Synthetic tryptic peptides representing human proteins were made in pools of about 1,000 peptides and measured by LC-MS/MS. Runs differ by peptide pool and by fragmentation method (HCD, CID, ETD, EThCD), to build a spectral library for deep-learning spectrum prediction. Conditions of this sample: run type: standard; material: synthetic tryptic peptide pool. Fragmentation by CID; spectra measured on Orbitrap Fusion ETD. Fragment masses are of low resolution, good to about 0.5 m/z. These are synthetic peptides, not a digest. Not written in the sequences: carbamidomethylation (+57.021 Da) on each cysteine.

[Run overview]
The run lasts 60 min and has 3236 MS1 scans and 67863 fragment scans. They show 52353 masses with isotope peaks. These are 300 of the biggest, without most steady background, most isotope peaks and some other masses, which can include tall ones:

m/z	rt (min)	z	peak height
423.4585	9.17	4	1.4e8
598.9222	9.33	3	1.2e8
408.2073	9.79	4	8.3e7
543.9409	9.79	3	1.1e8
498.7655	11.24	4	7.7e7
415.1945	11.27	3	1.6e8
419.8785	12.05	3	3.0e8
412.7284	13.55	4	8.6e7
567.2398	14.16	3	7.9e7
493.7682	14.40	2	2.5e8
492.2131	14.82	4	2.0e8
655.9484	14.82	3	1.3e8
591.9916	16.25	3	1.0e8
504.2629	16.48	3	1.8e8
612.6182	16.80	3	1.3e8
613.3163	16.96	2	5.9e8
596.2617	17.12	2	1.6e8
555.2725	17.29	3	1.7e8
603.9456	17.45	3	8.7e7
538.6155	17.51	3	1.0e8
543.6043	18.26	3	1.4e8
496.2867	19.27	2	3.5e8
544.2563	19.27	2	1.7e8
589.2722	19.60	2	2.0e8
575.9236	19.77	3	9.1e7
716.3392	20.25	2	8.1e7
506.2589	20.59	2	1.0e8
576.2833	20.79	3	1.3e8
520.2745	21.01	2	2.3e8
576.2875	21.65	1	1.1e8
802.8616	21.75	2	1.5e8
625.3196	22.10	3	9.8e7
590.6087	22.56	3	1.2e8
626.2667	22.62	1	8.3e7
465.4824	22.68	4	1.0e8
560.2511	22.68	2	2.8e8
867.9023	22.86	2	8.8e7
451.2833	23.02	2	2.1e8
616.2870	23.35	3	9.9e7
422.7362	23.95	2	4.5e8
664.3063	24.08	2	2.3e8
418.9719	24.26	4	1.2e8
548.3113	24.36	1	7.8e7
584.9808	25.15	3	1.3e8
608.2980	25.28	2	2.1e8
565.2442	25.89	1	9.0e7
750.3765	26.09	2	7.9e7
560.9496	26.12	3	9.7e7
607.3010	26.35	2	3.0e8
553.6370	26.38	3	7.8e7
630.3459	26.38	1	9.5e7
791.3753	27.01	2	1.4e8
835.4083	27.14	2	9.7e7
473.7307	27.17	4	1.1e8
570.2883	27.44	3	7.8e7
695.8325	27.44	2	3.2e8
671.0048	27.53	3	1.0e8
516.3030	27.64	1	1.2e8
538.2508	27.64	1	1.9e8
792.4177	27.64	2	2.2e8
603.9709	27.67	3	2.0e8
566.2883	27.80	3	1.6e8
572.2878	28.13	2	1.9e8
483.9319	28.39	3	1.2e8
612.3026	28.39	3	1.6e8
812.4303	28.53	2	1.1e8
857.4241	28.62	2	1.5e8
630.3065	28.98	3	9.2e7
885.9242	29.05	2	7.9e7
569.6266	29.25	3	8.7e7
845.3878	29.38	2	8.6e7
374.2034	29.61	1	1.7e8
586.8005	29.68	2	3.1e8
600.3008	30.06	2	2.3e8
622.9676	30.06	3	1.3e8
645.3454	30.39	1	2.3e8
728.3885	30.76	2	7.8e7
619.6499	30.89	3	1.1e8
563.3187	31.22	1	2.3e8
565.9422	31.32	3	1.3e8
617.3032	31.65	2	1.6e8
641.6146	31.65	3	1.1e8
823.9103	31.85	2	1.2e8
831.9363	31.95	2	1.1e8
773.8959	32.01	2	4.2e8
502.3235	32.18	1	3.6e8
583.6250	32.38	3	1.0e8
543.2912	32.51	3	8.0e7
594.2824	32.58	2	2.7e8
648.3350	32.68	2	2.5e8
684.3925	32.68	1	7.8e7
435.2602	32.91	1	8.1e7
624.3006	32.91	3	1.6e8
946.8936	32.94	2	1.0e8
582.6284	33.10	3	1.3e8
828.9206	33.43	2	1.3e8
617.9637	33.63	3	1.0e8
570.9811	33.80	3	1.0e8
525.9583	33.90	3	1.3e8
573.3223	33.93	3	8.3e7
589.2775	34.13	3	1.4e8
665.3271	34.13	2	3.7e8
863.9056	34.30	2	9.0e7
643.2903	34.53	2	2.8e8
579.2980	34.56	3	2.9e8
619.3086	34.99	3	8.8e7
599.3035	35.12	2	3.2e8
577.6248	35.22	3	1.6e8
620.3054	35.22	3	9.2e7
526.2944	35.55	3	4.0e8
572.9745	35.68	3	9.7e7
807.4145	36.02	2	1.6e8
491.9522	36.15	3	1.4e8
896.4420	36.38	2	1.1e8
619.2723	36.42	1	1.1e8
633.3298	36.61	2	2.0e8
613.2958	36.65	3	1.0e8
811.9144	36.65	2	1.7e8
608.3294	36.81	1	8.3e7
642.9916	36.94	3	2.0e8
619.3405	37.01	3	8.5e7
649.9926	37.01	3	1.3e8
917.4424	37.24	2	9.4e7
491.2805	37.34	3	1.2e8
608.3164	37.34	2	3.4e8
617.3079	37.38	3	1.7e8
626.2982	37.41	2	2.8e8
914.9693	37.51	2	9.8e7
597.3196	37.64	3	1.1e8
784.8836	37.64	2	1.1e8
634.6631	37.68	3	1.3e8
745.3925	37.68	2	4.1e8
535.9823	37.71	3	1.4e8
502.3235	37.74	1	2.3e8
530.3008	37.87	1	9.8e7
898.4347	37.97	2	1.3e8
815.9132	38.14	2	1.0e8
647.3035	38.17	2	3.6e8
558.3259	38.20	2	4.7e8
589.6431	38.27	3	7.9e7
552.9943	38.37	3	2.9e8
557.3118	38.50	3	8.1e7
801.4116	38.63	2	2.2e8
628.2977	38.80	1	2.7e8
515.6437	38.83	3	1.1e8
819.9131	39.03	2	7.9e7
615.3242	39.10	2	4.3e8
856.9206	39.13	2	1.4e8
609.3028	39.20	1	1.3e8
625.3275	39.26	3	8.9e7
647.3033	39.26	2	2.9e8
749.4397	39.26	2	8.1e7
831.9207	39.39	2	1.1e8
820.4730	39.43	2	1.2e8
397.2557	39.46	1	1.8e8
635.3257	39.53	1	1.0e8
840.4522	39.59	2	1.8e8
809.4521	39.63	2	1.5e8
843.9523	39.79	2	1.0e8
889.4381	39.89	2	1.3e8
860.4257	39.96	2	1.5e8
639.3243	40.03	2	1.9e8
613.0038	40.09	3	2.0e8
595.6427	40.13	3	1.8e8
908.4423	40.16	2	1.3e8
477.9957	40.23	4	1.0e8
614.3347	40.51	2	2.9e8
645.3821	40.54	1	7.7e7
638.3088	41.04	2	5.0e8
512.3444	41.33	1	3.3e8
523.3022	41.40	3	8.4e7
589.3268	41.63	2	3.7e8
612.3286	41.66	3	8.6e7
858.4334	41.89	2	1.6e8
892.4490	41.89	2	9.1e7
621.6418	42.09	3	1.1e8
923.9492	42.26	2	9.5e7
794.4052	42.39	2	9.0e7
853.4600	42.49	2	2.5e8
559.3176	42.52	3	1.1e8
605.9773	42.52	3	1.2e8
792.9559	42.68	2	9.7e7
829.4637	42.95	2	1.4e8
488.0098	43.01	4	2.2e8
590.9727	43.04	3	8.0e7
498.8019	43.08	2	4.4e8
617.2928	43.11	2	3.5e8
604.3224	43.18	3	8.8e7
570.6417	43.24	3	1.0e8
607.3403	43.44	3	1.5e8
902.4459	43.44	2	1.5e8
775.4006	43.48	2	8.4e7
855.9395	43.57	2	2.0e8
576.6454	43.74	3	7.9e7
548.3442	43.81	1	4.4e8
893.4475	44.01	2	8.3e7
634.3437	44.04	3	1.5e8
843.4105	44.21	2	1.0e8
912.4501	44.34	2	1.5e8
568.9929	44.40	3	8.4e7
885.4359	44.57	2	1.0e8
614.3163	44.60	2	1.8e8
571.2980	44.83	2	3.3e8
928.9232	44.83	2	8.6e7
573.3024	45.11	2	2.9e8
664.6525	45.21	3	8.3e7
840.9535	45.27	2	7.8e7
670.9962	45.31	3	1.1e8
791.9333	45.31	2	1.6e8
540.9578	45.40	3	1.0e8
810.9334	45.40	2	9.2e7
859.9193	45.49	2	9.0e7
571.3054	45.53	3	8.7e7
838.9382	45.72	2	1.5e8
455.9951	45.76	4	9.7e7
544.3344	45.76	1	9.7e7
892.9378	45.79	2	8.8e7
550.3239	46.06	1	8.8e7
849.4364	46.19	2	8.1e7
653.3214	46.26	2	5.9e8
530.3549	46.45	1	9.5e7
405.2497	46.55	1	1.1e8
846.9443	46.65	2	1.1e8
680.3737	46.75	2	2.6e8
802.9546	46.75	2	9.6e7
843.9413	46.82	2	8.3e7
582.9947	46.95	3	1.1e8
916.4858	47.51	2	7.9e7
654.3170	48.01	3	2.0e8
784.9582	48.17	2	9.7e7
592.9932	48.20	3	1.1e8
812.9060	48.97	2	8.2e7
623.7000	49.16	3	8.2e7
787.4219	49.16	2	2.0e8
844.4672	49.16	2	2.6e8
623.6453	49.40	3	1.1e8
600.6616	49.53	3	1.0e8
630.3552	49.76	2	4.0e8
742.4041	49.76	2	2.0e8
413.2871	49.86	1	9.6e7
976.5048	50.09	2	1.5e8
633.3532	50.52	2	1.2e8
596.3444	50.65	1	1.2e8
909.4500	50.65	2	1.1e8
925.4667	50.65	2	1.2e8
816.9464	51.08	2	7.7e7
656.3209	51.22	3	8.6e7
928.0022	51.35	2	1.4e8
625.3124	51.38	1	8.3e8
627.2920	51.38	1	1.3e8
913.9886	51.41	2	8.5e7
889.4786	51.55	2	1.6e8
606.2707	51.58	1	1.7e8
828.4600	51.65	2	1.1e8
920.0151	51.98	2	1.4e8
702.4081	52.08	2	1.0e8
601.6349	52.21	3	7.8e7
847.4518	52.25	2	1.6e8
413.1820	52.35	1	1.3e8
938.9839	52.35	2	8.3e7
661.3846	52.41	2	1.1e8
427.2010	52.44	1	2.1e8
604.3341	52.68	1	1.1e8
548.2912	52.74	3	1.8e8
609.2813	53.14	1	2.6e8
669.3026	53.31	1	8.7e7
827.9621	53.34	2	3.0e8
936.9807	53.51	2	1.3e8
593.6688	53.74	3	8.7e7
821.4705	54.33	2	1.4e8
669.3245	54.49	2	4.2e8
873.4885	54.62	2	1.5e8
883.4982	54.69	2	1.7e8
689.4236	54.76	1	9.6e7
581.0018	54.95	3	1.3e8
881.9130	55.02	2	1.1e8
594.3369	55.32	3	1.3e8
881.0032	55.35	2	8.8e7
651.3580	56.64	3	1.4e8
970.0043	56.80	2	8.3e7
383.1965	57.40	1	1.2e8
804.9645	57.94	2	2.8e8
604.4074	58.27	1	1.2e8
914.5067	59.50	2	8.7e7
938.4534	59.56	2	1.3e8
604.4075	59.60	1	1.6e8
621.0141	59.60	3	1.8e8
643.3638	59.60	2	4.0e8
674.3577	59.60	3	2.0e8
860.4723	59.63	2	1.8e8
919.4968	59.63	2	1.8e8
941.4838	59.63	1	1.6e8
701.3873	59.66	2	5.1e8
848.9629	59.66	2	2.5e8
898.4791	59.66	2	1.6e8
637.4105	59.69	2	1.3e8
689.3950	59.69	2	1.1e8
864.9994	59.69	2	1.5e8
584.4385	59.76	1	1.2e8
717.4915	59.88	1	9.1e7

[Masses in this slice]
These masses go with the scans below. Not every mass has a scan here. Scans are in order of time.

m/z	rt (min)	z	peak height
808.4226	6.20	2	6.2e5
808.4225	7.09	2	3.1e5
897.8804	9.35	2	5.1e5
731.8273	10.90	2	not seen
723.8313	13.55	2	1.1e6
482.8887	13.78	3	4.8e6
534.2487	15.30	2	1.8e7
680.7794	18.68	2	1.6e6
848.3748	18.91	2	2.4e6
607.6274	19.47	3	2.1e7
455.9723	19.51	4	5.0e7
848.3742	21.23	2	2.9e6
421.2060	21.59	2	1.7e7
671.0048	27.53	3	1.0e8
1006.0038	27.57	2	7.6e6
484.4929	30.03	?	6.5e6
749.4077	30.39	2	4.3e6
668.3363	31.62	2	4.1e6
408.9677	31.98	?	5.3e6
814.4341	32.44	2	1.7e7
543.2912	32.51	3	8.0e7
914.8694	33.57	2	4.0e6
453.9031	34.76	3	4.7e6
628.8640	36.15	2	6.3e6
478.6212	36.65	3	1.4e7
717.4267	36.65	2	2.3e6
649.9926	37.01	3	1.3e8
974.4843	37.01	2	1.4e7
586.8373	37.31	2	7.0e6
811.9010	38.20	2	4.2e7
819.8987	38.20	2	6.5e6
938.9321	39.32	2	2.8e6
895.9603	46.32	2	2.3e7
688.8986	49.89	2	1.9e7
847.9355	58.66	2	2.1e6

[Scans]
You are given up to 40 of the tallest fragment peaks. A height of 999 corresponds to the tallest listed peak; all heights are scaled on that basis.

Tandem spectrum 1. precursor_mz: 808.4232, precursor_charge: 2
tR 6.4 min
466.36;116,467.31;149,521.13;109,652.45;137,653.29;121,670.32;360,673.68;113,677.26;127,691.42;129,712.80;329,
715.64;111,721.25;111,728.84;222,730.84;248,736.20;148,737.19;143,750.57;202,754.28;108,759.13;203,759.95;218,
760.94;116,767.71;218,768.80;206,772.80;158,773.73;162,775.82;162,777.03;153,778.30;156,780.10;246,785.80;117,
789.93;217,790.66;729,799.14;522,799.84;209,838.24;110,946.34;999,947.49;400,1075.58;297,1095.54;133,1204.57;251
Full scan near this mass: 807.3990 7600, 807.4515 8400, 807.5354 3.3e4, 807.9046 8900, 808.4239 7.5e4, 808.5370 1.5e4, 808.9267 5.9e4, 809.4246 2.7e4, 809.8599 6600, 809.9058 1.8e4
Peaks accounted for:
  521.13 y4
  691.42 y6 +GI
  778.30 y7 +S
  946.34 y9 +PA
  1075.58 y10 +E
  1204.57 y11 +E
  759.13 y14^2+ +ALQ
  670.32 b6
  838.24 b8 +PA
  1095.54 b11 +SGI
  652.45 b6-H2O
  799.14 precursor-H2O^2+
  947.49 y9 M+1
Best candidate: VALQEEPASGINM[Oxidation]IK (high)

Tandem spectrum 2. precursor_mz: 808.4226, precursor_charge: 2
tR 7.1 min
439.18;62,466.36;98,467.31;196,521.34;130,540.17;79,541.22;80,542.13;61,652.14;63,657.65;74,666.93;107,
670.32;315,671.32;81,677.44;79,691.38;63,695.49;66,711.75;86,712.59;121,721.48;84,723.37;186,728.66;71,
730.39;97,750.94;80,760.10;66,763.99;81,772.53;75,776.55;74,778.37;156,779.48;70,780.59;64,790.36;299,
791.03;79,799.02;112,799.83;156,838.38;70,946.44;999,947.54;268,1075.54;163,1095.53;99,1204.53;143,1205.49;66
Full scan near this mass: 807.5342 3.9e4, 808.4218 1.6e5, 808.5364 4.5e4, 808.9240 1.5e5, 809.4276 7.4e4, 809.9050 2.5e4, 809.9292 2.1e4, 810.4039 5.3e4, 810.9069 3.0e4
The same precursor as scan 1. Shared peaks include scan 1's b8, b11, y4, y6, y7, y9, y10 and y11.
Peaks accounted for:
  521.34 y4
  691.38 y6 +GI
  778.37 y7 +S
  946.44 y9 +PA
  1075.54 y10 +E
  1204.53 y11 +E
  666.93 y12^2+ +Q
  723.37 y13^2+ +L
  541.22 b5
  670.32 b6 +E
  838.38 b8 +PA
  1095.53 b11 +SGI
  671.32 b6 M+1
  779.48 y7 M+1
  947.54 y9 M+1
  1205.49 y11 M+1
Best candidate: VALQEEPASGINM[Oxidation]IK (high)

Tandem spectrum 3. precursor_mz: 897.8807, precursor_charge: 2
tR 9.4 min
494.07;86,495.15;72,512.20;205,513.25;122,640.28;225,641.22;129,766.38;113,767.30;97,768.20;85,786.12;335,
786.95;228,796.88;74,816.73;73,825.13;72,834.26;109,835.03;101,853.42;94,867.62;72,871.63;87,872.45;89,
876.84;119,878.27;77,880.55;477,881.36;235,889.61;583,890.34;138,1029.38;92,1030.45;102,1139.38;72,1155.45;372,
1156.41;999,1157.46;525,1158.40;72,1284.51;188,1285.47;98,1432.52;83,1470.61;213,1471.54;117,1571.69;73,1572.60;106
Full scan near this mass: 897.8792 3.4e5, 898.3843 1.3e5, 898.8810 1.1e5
Peaks accounted for:
  766.38 y6
  1155.45 y9 +PYE
  786.12 y13^2+
  512.20 b5
  640.28 b6 +K
  1029.38 b9 +PYE
  825.13 b14^2+
  878.27 y7-NH3
  494.07 b5-H2O
  872.45 a8
Best candidate: SHTGEKPYECNQCGK (fairly high)

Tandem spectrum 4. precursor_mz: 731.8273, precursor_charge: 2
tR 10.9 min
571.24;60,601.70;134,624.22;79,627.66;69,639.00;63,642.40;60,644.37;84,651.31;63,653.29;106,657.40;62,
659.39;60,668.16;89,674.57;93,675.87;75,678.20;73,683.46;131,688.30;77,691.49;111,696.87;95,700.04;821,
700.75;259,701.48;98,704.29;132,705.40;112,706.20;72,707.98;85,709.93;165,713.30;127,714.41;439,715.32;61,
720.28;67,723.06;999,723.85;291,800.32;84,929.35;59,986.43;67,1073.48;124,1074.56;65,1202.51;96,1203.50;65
Peaks accounted for:
  571.24 y5
  642.40 y6 +A
  713.30 y7 +A
  800.32 y8 +S
  929.35 y9 +E
  986.43 y10 +G
  1073.48 y11 +S
  1202.51 y12 +E
  601.70 y12^2+
  624.22 y6-H2O
  723.06 precursor-H2O^2+
  1074.56 y11 M+1
  1203.50 y12 M+1
Best candidate: IM[Oxidation]ESGESAASHEAK (high)

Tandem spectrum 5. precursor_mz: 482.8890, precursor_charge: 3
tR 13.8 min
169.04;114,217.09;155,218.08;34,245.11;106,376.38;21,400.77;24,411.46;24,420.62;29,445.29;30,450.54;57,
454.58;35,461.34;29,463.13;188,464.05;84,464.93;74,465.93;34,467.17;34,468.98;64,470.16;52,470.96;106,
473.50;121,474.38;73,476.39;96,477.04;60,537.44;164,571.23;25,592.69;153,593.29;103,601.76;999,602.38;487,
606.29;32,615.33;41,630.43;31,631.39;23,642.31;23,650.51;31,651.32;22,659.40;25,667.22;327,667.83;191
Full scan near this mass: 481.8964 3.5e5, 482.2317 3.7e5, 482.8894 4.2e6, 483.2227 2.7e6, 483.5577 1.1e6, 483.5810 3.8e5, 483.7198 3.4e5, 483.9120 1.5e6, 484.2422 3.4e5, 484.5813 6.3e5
Against scan 4, this peptide measures about 15.99 Da lighter. Recurring here: that scan's y5, y6 and y12^2+.
Peaks accounted for:
  571.23 y5
  642.31 y6 +A
  400.77 y8^2+ +SA
  537.44 y11^2+ +SGE
  601.76 y12^2+ +E
  667.22 y13^2+ +M
  245.11 b2 +IM
  461.34 b4 +ES
  615.33 b12^2+
  473.50 b10-H2O^2+
  217.09 a2
Best candidate: IMESGESAASHEAK (high)

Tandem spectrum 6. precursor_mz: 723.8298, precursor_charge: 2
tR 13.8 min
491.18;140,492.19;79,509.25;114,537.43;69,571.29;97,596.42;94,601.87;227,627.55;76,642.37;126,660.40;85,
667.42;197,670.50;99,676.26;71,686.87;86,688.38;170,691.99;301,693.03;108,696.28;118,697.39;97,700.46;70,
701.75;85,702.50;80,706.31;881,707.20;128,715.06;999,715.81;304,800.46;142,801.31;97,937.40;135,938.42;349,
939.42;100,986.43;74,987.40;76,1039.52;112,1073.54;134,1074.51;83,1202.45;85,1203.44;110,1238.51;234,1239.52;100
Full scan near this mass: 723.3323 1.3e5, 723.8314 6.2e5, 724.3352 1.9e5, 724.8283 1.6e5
Same neutral mass as scan 5, in a different charge state and at about the same time. Recurring here: scan 5's y5, y6, y11^2+, y12^2+ and y13^2+.
Peaks accounted for:
  571.29 y5
  642.37 y6 +A
  800.46 y8 +SA
  986.43 y10 +GE
  1073.54 y11 +S
  537.43 y11^2+
  1202.45 y12 +E
  601.87 y12^2+
  667.42 y13^2+ +M
  696.28 y7-NH3
  715.06 precursor-H2O^2+
  715.81 precursor-NH3^2+
  1074.51 y11 M+1
Best candidate: IMESGESAASHEAK (high)

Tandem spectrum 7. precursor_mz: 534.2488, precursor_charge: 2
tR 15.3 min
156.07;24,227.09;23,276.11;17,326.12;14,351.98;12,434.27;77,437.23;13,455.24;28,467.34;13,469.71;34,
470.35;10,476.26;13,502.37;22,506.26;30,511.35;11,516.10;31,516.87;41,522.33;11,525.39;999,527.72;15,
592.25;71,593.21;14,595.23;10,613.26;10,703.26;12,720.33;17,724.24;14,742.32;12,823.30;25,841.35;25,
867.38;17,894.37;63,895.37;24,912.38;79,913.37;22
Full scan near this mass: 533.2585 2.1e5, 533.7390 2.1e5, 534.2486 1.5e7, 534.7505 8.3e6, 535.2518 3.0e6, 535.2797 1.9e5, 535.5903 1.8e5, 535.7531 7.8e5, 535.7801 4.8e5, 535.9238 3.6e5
Peaks accounted for:
  156.07 y1 +H
  227.09 y2 +A
  326.12 y3 +V
  455.24 y4 +E
  592.25 y5 +H
  434.27 y7^2+ +FQ
  469.71 y8^2+ +A
  613.26 b5
  742.32 b6 +E
  841.35 b7 +V
  912.38 b8 +A
  823.30 b7-H2O
  894.37 b8-H2O
  525.39 precursor-H2O^2+
  593.21 y5 M+1
  913.37 b8 M+1
Best candidate: EAFQHEVAH (high)

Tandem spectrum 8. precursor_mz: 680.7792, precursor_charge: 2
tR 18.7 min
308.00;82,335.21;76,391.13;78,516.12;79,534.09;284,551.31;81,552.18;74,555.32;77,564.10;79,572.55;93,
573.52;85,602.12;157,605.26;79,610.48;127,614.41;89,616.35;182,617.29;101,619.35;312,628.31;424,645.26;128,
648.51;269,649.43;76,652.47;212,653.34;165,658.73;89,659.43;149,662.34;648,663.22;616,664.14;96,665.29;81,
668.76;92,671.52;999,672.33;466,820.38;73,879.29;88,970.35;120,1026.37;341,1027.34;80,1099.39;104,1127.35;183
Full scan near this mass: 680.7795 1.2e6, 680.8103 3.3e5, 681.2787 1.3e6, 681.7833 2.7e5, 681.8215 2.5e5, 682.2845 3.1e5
Peaks accounted for:
  335.21 y3 +TQS
  970.35 y8
  1099.39 y9 +E
  391.13 b3 +CTE
  551.31 b4 +C
  879.29 b7 +EKA
  1026.37 b8 +F
  1127.35 b9 +T
  564.10 b9^2+
  628.31 b10^2+ +Q
  671.52 precursor-H2O^2+
  1027.34 b8 M+1
Best candidate: CTECEKAFTQS (high)

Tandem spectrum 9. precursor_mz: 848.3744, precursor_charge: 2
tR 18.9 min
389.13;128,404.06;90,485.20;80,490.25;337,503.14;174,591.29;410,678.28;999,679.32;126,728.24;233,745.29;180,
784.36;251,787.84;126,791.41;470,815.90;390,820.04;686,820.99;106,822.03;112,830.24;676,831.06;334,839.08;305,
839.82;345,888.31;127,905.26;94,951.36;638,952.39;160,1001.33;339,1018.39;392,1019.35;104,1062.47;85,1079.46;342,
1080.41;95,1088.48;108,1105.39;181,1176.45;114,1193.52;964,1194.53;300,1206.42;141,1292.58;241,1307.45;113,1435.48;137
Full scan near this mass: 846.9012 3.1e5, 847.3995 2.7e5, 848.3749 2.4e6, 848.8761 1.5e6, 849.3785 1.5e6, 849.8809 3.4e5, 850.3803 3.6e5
Peaks accounted for:
  389.13 y3 +QNK
  490.25 y4 +T
  591.29 y5 +T
  678.28 y6 +S
  791.41 y7 +L
  951.36 y8 +C
  1079.46 y9 +Q
  1193.52 y10 +N
  1292.58 y11 +V
  404.06 b3 +CNE
  503.14 b4 +V
  745.29 b6 +NQ
  905.26 b7 +C
  1018.39 b8 +L
  1105.39 b9 +S
  1206.42 b10 +T
  1307.45 b11 +T
  1435.48 b12 +Q
  1062.47 y9-NH3
  1176.45 y10-NH3
  485.20 b4-H2O
  728.24 b6-NH3
  888.31 b7-NH3
  1001.33 b8-NH3
  839.08 precursor-H2O^2+
  679.32 y6 M+1
  952.39 y8 M+1
  1019.35 b8 M+1
  1080.41 y9 M+1
  1194.53 y10 M+1
Best candidate: CNEVNQCLSTTQNK (high)

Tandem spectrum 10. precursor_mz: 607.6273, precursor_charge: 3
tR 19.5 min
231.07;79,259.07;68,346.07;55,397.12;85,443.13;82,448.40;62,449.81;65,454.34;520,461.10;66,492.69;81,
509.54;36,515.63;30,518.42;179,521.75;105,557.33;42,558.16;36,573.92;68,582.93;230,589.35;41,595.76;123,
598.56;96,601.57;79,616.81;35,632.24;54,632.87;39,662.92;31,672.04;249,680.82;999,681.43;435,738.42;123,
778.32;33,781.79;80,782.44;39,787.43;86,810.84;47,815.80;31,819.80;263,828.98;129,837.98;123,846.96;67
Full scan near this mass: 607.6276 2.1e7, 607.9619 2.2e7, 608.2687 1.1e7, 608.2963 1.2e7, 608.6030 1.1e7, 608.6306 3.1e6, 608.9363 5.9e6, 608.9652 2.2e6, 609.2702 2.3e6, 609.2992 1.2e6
Peaks accounted for:
  557.33 y5
  449.81 y8^2+ +GQR
  518.42 y9^2+ +H
  582.93 y10^2+ +E
  632.24 y11^2+ +V
  680.82 y12^2+ +P
  454.34 y12^3+
  738.42 y13^2+ +D
  492.69 y13^3+
  781.79 y14^2+ +S
  521.75 y14^3+
  259.07 b2 +[Gln->pyro-Glu]-QF
  461.10 b4 +SD
  787.43 b14^2+
  837.98 b15^2+ +T
  672.04 y12-H2O^2+
  443.13 b4-H2O
  828.98 b15-H2O^2+
Best candidate: [Gln->pyro-Glu]-QFSDPVEHGQRHTATK (high)

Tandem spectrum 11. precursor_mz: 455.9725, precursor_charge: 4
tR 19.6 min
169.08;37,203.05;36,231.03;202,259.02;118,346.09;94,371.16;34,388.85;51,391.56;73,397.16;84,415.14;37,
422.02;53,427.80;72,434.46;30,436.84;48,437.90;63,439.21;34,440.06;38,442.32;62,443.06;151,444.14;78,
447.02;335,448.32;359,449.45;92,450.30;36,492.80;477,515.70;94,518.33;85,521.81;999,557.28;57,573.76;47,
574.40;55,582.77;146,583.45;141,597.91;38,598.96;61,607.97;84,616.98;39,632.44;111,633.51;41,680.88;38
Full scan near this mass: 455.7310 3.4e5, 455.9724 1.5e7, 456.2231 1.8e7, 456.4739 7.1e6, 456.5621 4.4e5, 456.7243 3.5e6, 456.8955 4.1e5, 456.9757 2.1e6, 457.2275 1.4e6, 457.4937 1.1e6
Same neutral mass as scan 10, in a different charge state and at about the same time. Shared peaks include that scan's b2, y5, y9^2+, y10^2+, y11^2+, y12^2+, y13^3+ and y14^3+.
Peaks accounted for:
  557.28 y5
  518.33 y9^2+
  582.77 y10^2+ +E
  632.44 y11^2+ +V
  680.88 y12^2+ +P
  492.80 y13^3+ +D
  521.81 y14^3+ +S
  259.02 b2 +[Gln->pyro-Glu]-QF
  346.09 b3 +S
  443.06 b4-H2O
Best candidate: [Gln->pyro-Glu]-QFSDPVEHGQRHTATK (fairly high)

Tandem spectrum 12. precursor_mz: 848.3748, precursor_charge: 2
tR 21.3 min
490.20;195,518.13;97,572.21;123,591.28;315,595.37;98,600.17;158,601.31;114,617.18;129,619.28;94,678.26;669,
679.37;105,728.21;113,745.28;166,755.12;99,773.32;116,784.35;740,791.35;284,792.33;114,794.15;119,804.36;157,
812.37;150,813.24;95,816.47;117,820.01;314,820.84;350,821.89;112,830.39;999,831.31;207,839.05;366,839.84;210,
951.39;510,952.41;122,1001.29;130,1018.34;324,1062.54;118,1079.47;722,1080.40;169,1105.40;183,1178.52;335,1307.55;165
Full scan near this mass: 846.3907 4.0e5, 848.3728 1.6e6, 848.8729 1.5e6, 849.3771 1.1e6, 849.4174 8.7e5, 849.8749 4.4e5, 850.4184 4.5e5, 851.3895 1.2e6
Same precursor as scan 9, but 2 min later. Shared peaks include that scan's b9, b11, y4, y5, y6, y7, y8 and y9.
Peaks accounted for:
  490.20 y4
  591.28 y5 +T
  678.26 y6 +S
  791.35 y7 +L
  951.39 y8 +C
  1079.47 y9 +Q
  617.18 b5
  745.28 b6 +Q
  1018.34 b8 +CL
  1105.40 b9 +S
  1307.55 b11 +TT
  773.32 y7-H2O
  600.17 b5-NH3
  728.21 b6-NH3
  1001.29 b8-NH3
  839.05 precursor-H2O^2+
  679.37 y6 M+1
  792.33 y7 M+1
  952.41 y8 M+1
  1080.40 y9 M+1
Best candidate: CNEVNQCLSTTQNK (medium); CNENVQCLSTTQNK (very low)
These differ by one swap of neighbours.

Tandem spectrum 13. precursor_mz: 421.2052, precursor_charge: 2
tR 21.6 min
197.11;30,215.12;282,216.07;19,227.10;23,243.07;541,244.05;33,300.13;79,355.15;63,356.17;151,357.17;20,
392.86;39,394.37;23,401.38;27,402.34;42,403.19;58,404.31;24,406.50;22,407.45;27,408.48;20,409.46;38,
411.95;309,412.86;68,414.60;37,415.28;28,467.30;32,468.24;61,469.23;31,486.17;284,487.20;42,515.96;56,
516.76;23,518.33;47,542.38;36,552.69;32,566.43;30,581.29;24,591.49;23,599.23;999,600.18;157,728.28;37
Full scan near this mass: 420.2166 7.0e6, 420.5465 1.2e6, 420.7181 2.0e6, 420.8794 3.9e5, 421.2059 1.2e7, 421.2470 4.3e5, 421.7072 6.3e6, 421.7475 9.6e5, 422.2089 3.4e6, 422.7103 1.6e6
Peaks accounted for:
  300.13 y3 +SGH
  486.17 y5 +GE
  599.23 y6 +L
  728.28 y7 +E
  243.07 b2 +LE
  356.17 b3 +L
  542.38 b5 +GE
  468.24 y5-H2O
  581.29 y6-H2O
  215.12 a2
  411.95 precursor-H2O^2+
  357.17 b3 M+1
  487.20 y5 M+1
  600.18 y6 M+1
Best candidate: LELGESGH (high)

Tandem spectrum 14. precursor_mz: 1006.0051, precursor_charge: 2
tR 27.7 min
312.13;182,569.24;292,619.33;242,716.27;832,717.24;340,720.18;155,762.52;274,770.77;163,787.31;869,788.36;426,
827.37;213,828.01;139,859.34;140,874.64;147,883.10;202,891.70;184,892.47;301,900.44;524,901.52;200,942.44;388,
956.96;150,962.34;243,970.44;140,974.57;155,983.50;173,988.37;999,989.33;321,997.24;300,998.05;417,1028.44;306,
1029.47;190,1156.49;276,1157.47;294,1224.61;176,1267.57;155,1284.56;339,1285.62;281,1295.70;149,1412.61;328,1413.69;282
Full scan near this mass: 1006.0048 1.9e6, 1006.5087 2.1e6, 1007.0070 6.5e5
Peaks accounted for:
  312.13 y2 +HR
  569.24 y4 +QE
  716.27 y5 +F
  787.31 y6 +A
  900.44 y7 +L
  1028.44 y8 +Q
  1156.49 y9 +Q
  1284.56 y10 +Q
  1412.61 y11 +Q
  770.77 y12^2+ +Q
  983.50 b8
  1224.61 b10 +QL
  1295.70 b11 +A
  883.10 y14-H2O^2+
  827.37 a7 or y13^2+
  1267.57 y10-NH3 or a11
  997.24 precursor-H2O^2+
  717.24 y5 M+1
  788.36 y6 M+1
  901.52 y7 M+1
  1029.47 y8 M+1
  1285.62 y10 M+1
  1413.69 y11 M+1
Best candidate: VEELQQQQQLAFQEHR (high)

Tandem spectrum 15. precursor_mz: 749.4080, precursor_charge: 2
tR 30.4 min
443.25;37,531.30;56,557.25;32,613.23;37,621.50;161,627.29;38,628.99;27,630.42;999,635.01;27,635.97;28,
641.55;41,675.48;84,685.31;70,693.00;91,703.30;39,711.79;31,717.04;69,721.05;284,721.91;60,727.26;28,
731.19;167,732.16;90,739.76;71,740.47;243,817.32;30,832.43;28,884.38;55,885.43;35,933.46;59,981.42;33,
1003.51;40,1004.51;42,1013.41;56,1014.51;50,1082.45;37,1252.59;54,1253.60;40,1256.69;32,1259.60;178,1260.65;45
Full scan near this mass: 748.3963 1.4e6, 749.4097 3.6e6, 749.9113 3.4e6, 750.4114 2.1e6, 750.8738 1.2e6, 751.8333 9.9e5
Peaks accounted for:
  531.30 y4
  630.42 y5 +V
  1256.69 y10
  628.99 y10^2+
  693.00 y11^2+ +Q
  1082.45 b9
Best candidate: LQLEQQQVDLQR (high)

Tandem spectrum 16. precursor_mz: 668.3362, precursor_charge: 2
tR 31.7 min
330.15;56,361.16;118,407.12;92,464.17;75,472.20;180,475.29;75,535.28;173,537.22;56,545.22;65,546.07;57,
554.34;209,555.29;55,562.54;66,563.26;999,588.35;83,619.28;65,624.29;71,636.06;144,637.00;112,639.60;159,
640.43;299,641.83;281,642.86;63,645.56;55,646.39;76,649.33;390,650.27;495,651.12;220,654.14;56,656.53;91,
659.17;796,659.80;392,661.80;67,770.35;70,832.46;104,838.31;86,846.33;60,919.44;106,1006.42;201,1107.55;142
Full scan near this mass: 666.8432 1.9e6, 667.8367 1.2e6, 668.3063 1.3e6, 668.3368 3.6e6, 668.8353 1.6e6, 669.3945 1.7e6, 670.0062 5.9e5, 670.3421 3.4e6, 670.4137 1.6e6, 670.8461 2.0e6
Peaks accounted for:
  361.16 y3 +TIK
  475.29 y4 +N
  588.35 y5 +L
  832.46 y7 +DE
  919.44 y8 +S
  1006.42 y9 +S
  1107.55 y10 +T
  554.34 y10^2+
  330.15 b3 +DLT
  619.28 b6 +SSD
  545.22 y10-H2O^2+
  659.17 precursor-H2O^2+
Best candidate: DLTSSDELNTIK (high)

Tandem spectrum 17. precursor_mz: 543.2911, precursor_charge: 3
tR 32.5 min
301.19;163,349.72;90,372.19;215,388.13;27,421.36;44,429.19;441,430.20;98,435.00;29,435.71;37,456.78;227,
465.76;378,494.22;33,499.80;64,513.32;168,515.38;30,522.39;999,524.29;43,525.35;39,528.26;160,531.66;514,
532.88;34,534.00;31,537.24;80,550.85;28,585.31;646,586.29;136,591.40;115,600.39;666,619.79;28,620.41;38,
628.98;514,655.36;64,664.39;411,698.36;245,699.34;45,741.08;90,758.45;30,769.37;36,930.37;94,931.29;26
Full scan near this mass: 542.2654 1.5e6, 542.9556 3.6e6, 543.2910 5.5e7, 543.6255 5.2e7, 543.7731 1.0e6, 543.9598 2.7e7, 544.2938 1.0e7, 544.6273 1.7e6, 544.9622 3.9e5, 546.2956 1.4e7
Peaks accounted for:
  301.19 y3 +PGK
  372.19 y4 +A
  429.19 y5 +G
  528.26 y6 +V
  585.31 y7 +G
  698.36 y8 +I
  349.72 y8^2+
  769.37 y9 +A
  435.71 y10^2+ +T
  499.80 y11^2+ +Q
  741.08 y15^2+
  758.45 b6
  930.37 b8 +TA
  465.76 b8^2+
  522.39 b9^2+ +I
  550.85 b10^2+ +G
  600.39 b11^2+ +V
  628.98 b12^2+ +G
  664.39 b13^2+ +A
  456.78 b8-H2O^2+
  513.32 b9-H2O^2+
  591.40 b11-H2O^2+
  619.79 b12-H2O^2+
  655.36 b13-H2O^2+
  537.24 precursor-H2O^3+
  586.29 y7 M+1
  699.34 y8 M+1
  931.29 b8 M+1
Best candidate: FHTFPQTAIGVGAPGK (high)

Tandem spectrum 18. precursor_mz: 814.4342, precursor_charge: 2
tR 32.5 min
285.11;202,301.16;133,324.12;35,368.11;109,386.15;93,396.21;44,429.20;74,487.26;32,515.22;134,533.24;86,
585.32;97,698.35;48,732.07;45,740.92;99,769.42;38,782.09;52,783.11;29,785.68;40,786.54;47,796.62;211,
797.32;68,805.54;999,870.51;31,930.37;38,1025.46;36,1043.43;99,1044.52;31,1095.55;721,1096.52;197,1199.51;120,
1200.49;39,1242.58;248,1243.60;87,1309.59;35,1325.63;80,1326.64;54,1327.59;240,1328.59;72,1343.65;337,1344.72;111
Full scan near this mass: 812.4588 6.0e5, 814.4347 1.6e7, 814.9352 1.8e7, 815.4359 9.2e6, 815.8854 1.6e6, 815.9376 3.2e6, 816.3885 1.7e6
Same neutral mass as scan 17, at another charge and at about the same time. Shared peaks include that scan's b8, y3, y5, y7, y8, y9 and y15^2+.
Peaks accounted for:
  301.16 y3 +PGK
  429.20 y5 +GA
  585.32 y7 +GV
  698.35 y8 +I
  769.42 y9 +A
  870.51 y10 +T
  1095.55 y12 +PQ
  1242.58 y13 +F
  1343.65 y14 +T
  740.92 y15^2+ +H
  285.11 b2 +FH
  386.15 b3 +T
  533.24 b4 +F
  930.37 b8
  1043.43 b9 +I
  1199.51 b11 +GV
  1327.59 b13 +GA
  1325.63 y14-H2O
  368.11 b3-H2O
  515.22 b4-H2O
  1025.46 b9-H2O
  1309.59 b13-H2O
  805.54 precursor-H2O^2+
  1044.52 b9 M+1
  1096.52 y12 M+1
  1200.49 b11 M+1
  1243.60 y13 M+1
  1328.59 b13 M+1
  1344.72 y14 M+1
Best candidate: FHTFPQTAIGVGAPGK (high)

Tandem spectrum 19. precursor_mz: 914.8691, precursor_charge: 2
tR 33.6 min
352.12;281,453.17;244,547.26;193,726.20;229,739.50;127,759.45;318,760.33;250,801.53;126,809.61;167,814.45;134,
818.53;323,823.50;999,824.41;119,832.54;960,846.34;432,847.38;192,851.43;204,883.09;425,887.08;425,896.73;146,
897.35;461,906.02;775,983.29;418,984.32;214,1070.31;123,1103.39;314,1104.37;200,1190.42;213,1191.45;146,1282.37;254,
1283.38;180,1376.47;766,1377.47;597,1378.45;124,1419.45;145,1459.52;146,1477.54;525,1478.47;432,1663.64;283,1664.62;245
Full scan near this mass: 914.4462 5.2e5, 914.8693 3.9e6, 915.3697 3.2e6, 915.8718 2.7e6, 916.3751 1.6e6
Peaks accounted for:
  352.12 y2 +WM[Oxidation]
  453.17 y3 +T
  726.20 y6 +SGE
  983.29 y8 +PC
  1070.31 y9 +S
  1282.37 y11 +PD
  1419.45 y12 +H
  547.26 b4
  846.34 b7 +PDS
  1103.39 b9 +PC
  1190.42 b10 +S
  1376.47 b12 +GE
  1477.54 b13 +T
  739.50 b13^2+
  1663.64 b14 +W
  1459.52 b13-H2O
  759.45 b6 or y13^2+
  832.54 b14^2+ or y14-H2O^2+
  906.02 precursor-H2O^2+
  847.38 b7 M+1
  984.32 y8 M+1
  1104.37 b9 M+1
  1191.45 b10 M+1
  1283.38 y11 M+1
  1377.47 b12 M+1
  1478.47 b13 M+1
  1664.62 b14 M+1
Best candidate: FYVHPDSPCSGETWM[Oxidation] (high)

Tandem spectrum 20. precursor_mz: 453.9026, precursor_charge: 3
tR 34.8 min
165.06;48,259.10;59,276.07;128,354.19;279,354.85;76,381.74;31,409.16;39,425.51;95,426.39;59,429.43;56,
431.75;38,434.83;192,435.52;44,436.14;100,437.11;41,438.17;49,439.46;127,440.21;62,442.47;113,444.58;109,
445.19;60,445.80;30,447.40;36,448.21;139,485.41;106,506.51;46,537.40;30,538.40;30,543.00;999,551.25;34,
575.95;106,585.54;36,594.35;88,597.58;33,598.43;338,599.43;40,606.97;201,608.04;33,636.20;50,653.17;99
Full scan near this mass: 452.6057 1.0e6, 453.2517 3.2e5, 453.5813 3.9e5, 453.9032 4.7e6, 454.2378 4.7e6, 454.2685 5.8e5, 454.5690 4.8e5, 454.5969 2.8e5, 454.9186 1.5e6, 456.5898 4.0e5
Peaks accounted for:
  409.16 y3 +VYK
  537.40 y4 +K
  594.35 y5 +G
  354.19 y6^2+ +I
  485.41 y8^2+ +FD
  543.00 y9^2+ +D
  606.97 y10^2+ +Q
  276.07 b2 +FQ
  653.17 b5 +DFD
  259.10 b2-NH3
  448.21 precursor-H2O^3+
Best candidate: FQDFDIGKVYK (high)

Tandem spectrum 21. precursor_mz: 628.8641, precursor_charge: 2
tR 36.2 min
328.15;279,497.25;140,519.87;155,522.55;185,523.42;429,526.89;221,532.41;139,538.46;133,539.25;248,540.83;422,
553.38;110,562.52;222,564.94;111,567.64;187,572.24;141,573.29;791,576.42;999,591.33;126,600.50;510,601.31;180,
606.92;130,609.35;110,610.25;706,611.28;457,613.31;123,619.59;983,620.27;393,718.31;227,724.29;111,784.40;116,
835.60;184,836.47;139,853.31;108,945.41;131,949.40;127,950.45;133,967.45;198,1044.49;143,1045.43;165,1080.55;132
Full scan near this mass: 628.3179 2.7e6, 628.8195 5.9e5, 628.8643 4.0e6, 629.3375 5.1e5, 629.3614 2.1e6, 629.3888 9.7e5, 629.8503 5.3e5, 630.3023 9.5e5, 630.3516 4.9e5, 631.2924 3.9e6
Peaks accounted for:
  718.31 y7
  945.41 y9 +NI
  1044.49 y10 +V
  572.24 y11^2+ +V
  539.25 b5
  967.45 b9
  1080.55 b10 +L
  540.83 b10^2+
  576.42 b11^2+ +A
  949.40 b9-H2O
  950.45 b9-NH3
  619.59 precursor-H2O^2+
Best candidate: LVVNIDNAKLAS (high)

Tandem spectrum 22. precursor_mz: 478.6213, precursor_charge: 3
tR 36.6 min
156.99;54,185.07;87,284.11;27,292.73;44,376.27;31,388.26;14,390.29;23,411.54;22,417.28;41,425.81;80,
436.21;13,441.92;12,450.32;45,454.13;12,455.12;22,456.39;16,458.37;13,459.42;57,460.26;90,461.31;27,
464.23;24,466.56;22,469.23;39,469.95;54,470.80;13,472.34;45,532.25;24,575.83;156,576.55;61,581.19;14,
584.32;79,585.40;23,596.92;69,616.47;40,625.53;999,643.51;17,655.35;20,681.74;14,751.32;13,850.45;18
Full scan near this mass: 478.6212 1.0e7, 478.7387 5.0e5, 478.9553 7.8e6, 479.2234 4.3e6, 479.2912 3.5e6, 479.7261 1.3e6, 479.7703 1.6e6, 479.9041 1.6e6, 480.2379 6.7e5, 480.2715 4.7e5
Peaks accounted for:
  584.32 y5
  292.73 y5^2+
  655.35 y6 +A
  532.25 y10^2+
  575.83 y11^2+ +S
  625.53 y12^2+ +V
  185.07 b2 +AL
  284.11 b3 +V
  390.29 b8^2+
  850.45 b9 +A
  425.81 b9^2+
  469.23 y4-H2O
  156.99 a2
  585.40 y5 M+1
Best candidate: ALVSAHSLAPLNLK (high)

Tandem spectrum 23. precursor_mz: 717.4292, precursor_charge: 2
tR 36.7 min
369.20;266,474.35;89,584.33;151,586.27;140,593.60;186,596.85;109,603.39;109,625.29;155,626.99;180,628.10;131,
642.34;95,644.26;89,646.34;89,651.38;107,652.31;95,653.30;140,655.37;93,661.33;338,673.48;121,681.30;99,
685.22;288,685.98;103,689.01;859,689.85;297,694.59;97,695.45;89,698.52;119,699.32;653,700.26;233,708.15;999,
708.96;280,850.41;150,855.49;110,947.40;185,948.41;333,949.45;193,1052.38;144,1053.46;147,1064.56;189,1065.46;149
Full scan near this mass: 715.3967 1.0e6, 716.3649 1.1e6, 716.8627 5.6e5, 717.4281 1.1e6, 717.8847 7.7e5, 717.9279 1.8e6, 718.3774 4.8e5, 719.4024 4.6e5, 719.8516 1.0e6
The same neutral mass as scan 22, in a different charge state and at about the same time. The peaks in common include scan 22's b9, y5, y6 and y12^2+.
Peaks accounted for:
  584.33 y5
  655.37 y6 +A
  855.49 y8 +SL
  625.29 y12^2+
  850.41 b9
  947.40 b10 +P
  708.15 precursor-H2O^2+
Best candidate: ALVSAHSLAPLNLK (medium)

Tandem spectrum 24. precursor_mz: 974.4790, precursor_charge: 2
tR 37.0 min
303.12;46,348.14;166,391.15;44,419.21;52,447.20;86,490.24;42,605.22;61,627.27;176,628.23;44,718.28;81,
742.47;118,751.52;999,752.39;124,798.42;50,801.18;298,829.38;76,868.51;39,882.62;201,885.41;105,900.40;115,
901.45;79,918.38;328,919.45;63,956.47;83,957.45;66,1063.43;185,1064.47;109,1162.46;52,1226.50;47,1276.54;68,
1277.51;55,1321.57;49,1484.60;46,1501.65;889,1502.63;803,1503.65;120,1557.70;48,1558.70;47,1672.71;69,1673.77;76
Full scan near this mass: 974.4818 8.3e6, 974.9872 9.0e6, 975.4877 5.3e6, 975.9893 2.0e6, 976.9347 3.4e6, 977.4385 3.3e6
Peaks accounted for:
  391.15 y3 +DEK
  490.24 y4 +V
  627.27 y5 +H
  900.40 y7 +CI
  1063.43 y8 +Y
  1162.46 y9 +V
  1276.54 y10 +N
  1501.65 y12 +PQ
  751.52 y12^2+
  801.18 y13^2+ +V
  882.62 y14^2+ +Y
  348.14 b3 +AIY
  447.20 b4 +V
  885.41 b8
  1321.57 b11 +YCI
  1557.70 b13 +HV
  1672.71 b14 +D
  1484.60 y12-NH3
  742.47 y12-H2O^2+
  868.51 b8-NH3
  419.21 a4
  628.23 y5 M+1
  901.45 y7 M+1
  1064.47 y8 M+1
  1277.51 y10 M+1
  1502.63 y12 M+1
  1558.70 b13 M+1
  1673.77 b14 M+1
Best candidate: AIYVPQNVYCIHVDEK (fairly high)

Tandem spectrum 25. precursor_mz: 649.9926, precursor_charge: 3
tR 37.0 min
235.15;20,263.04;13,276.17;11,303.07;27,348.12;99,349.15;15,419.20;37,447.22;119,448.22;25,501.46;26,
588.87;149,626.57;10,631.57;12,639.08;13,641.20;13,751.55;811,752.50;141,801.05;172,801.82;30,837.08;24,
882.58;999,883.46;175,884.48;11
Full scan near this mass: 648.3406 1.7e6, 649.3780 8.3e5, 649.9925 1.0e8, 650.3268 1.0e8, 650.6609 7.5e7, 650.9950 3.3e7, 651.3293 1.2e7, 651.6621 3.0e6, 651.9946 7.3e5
Same neutral mass as scan 24, in a different charge state and at about the same time. Recurring here: that scan's b3, b4, y12^2+, y13^2+ and y14^2+.
Peaks accounted for:
  751.55 y12^2+
  501.46 y12^3+
  801.05 y13^2+ +V
  882.58 y14^2+ +Y
  588.87 y14^3+
  348.12 b3 +AIY
  447.22 b4 +V
  837.08 b14^2+
  419.20 a4
  448.22 b4 M+1
Best candidate: AIYVPQNVYCIHVDEK (fairly high)

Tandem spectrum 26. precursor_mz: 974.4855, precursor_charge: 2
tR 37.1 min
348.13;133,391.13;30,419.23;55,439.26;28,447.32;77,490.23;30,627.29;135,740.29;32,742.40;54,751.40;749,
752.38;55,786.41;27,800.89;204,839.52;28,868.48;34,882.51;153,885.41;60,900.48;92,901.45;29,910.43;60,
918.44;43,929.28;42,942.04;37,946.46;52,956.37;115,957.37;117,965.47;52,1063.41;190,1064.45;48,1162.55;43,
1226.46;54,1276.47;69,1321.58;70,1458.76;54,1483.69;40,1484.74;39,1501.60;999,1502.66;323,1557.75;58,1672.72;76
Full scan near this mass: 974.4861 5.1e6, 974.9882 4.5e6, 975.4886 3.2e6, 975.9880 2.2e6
The same neutral mass as scan 25, in a different charge state and at about the same time. The peaks in common include that scan's b3, b4, y12^2+, y13^2+ and y14^2+.
Peaks accounted for:
  391.13 y3 +DEK
  490.23 y4 +V
  627.29 y5 +H
  740.29 y6 +I
  900.48 y7 +C
  1063.41 y8 +Y
  1162.55 y9 +V
  1276.47 y10 +N
  1501.60 y12 +PQ
  751.40 y12^2+
  800.89 y13^2+ +V
  882.51 y14^2+ +Y
  348.13 b3 +AIY
  447.32 b4 +V
  786.41 b7 +PQN
  885.41 b8 +V
  1321.58 b11 +YCI
  1458.76 b12 +H
  1557.75 b13 +V
  1672.72 b14 +D
  1483.69 y12-H2O
  742.40 y12-H2O^2+
  868.48 b8-NH3
  419.23 a4
  965.47 precursor-H2O^2+
  901.45 y7 M+1
  1064.45 y8 M+1
  1484.74 y12-H2O M+1
  1502.66 y12 M+1
Best candidate: AIYVPQNVYCIHVDEK (high)

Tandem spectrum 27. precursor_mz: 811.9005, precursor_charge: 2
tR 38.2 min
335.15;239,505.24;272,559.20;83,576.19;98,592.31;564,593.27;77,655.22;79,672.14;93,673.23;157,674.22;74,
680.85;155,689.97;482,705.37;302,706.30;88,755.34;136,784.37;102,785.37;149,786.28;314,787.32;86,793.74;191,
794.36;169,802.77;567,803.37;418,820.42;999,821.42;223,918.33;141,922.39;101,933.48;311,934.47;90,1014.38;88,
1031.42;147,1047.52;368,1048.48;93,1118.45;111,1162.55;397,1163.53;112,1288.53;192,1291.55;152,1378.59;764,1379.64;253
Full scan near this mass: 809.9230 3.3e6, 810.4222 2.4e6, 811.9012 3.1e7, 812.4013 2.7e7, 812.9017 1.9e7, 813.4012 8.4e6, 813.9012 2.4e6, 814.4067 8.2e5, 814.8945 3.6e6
Peaks accounted for:
  335.15 y3 +STK
  505.24 y5 +GL
  592.31 y6 +S
  705.37 y7 +L
  820.42 y8 +D
  933.48 y9 +I
  1047.52 y10 +N
  1162.55 y11 +D
  1291.55 y12 +E
  1378.59 y13 +S
  689.97 y13^2+
  755.34 y14^2+ +M
  576.19 b5
  918.33 b8 +NID
  1031.42 b9 +L
  1118.45 b10 +S
  1288.53 b12 +GL
  680.85 y13-H2O^2+
  559.20 b5-NH3
  672.14 b6-H2O
  673.23 b6-NH3
  785.37 b7-H2O
  786.28 b7-NH3
  1014.38 b9-NH3
  802.77 precursor-H2O^2+
  593.27 y6 M+1
  674.22 b6-NH3 M+1
  706.30 y7 M+1
  787.32 b7-NH3 M+1
  821.42 y8 M+1
  934.47 y9 M+1
  1048.48 y10 M+1
  1163.53 y11 M+1
  1379.64 y13 M+1
Best candidate: LMSEDNIDLSGLSTK (high)

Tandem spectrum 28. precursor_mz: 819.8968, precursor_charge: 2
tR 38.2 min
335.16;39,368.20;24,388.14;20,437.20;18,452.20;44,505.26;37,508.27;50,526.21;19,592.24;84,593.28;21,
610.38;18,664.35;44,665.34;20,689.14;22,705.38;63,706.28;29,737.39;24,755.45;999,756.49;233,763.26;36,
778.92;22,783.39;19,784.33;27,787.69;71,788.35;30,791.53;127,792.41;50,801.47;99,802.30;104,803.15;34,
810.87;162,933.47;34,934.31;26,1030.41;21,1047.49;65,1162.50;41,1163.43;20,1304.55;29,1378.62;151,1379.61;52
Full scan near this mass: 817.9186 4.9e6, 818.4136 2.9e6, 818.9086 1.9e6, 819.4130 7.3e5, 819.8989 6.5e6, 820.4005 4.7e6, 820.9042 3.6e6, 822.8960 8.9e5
Compared with scan 27, the neutral mass is about 15.99 Da heavier. The peaks in common include scan 27's y3, y5, y7, y9, y11 and y13. Moved by the same mass, divided by the ion's charge: scan 27's b8 to 934.31, b12 to 1304.55, y14^2+ to 763.26.
Peaks accounted for:
  335.16 y3 +STK
  505.26 y5 +GL
  705.38 y7 +LS
  933.47 y9 +ID
  1162.50 y11 +DN
  1378.62 y13 +SE
  763.26 y14^2+ +M[Oxidation]
  706.28 b6
  934.31 b8 +ID
  1304.55 b12
  689.14 b6-NH3
  802.30 b7-NH3
  592.24 y6 or b5
  810.87 precursor-H2O^2+
  803.15 b7-NH3 M+1
  1163.43 y11 M+1
  1379.61 y13 M+1
Best candidate: LM[Oxidation]SEDNIDLSGLSTK (high)

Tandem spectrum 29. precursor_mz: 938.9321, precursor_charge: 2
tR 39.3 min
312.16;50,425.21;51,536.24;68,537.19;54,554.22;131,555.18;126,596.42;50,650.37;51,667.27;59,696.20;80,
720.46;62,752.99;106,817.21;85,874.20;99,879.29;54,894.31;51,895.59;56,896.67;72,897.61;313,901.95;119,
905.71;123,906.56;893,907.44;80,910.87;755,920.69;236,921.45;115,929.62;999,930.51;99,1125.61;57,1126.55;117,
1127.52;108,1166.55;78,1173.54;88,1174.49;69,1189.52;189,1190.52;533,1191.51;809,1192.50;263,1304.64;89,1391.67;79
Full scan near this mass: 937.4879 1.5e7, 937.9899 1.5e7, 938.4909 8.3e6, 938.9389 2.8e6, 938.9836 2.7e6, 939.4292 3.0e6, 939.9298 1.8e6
Peaks accounted for: nothing assigned
Best candidate: not identified

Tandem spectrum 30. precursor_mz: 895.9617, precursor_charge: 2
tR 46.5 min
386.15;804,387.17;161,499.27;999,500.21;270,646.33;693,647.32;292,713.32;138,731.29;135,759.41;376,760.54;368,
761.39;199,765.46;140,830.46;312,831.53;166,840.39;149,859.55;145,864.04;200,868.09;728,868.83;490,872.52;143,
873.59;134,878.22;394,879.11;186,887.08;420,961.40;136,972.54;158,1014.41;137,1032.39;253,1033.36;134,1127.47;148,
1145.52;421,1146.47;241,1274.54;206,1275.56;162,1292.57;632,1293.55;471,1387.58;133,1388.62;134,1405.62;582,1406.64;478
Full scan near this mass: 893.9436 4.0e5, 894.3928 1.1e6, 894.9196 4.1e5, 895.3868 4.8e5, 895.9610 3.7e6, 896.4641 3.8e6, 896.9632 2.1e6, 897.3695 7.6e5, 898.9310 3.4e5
Peaks accounted for:
  386.15 y3 +PNR
  499.27 y4 +L
  646.33 y5 +F
  759.41 y6 +L
  830.46 y7 +A
  972.54 y9 +AA
  961.40 b9
  1032.39 b10 +A
  1145.52 b11 +L
  1292.57 b12 +F
  1405.62 b13 +L
  1014.41 b10-H2O
  1127.47 b11-H2O
  1274.54 b12-H2O
  1387.58 b13-H2O
  1388.62 b13-NH3
  887.08 precursor-H2O^2+
  387.17 y3 M+1
  500.21 y4 M+1
  647.32 y5 M+1
  1033.36 b10 M+1
  1146.47 b11 M+1
  1293.55 b12 M+1
  1406.64 b13 M+1
Best candidate: EMLETSQAAALFLPNR (high)

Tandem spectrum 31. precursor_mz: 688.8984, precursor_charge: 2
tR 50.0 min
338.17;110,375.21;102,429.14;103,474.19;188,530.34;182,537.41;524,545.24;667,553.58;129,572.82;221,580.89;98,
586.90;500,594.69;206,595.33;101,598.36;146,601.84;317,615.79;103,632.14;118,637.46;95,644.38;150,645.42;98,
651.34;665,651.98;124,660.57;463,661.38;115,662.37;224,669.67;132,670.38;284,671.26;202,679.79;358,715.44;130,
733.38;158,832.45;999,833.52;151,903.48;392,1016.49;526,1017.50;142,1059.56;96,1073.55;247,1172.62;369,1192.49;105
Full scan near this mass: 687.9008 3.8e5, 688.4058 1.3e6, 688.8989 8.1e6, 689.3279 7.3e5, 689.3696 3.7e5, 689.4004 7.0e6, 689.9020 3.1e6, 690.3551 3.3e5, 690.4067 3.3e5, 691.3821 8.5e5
Peaks accounted for:
  474.19 y5
  545.24 y6 +A
  715.44 y8 +AV
  1192.49 y12
  662.37 b6
  733.38 b7 +A
  832.45 b8 +V
  903.48 b9 +A
  1016.49 b10 +L
  1073.55 b11 +G
  537.41 b11^2+
  1172.62 b12 +V
  586.90 b12^2+
  651.34 b13^2+ +E
  644.38 b6-H2O or y7
  679.79 precursor-H2O^2+
  833.52 b8 M+1
  1017.50 b10 M+1
Best candidate: IAHNIIAVALGVEG (high)

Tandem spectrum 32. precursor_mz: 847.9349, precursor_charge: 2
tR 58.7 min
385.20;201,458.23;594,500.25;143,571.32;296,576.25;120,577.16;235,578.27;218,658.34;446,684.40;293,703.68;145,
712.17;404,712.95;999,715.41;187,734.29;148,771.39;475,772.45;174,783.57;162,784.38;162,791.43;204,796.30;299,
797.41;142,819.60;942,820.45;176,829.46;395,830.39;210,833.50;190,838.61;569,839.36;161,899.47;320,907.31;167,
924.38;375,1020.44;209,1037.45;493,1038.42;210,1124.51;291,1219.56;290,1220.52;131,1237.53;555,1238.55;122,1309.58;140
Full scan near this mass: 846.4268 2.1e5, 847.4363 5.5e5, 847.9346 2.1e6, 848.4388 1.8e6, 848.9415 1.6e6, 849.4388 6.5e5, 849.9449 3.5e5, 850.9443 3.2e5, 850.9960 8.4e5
Peaks accounted for:
  458.23 y4
  571.32 y5 +L
  658.34 y6 +S
  771.39 y7 +L
  899.47 y8 +Q
  796.30 b6
  924.38 b7 +Q
  1037.45 b8 +L
  1124.51 b9 +S
  1237.53 b10 +L
  907.31 b7-NH3
  1020.44 b8-NH3
  1219.56 b10-H2O
  838.61 precursor-H2O^2+
  772.45 y7 M+1
  797.41 b6 M+1
  1038.42 b8 M+1
  1238.55 b10 M+1
Best candidate: YENEFLQLSLPTQL (fairly high)

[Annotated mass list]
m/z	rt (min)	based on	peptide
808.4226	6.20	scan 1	VALQEEPASGINM[Oxidation]IK
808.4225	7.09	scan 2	VALQEEPASGINM[Oxidation]IK
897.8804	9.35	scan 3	SHTGEKPYECNQCGK
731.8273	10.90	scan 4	IM[Oxidation]ESGESAASHEAK
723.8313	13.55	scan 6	IMESGESAASHEAK
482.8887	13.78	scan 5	IMESGESAASHEAK
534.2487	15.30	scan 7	EAFQHEVAH
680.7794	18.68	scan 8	CTECEKAFTQS
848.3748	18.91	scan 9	CNEVNQCLSTTQNK
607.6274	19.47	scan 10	[Gln->pyro-Glu]-QFSDPVEHGQRHTATK
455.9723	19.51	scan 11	[Gln->pyro-Glu]-QFSDPVEHGQRHTATK
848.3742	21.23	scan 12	CNEVNQCLSTTQNK (uncertain)
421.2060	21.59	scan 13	LELGESGH
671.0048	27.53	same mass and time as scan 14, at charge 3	VEELQQQQQLAFQEHR
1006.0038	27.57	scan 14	VEELQQQQQLAFQEHR
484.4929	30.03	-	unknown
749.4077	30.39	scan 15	LQLEQQQVDLQR
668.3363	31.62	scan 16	DLTSSDELNTIK
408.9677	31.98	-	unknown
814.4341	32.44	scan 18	FHTFPQTAIGVGAPGK
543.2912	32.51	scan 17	FHTFPQTAIGVGAPGK
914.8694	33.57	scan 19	FYVHPDSPCSGETWM[Oxidation]
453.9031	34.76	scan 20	FQDFDIGKVYK
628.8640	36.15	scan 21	LVVNIDNAKLAS
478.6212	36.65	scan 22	ALVSAHSLAPLNLK
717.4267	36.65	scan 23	ALVSAHSLAPLNLK (uncertain)
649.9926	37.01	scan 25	AIYVPQNVYCIHVDEK
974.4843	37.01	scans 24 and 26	AIYVPQNVYCIHVDEK
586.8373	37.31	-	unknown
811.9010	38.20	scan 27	LMSEDNIDLSGLSTK
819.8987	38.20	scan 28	LM[Oxidation]SEDNIDLSGLSTK
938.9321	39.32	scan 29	unknown
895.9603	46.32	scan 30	EMLETSQAAALFLPNR
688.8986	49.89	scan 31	IAHNIIAVALGVEG
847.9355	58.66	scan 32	YENEFLQLSLPTQL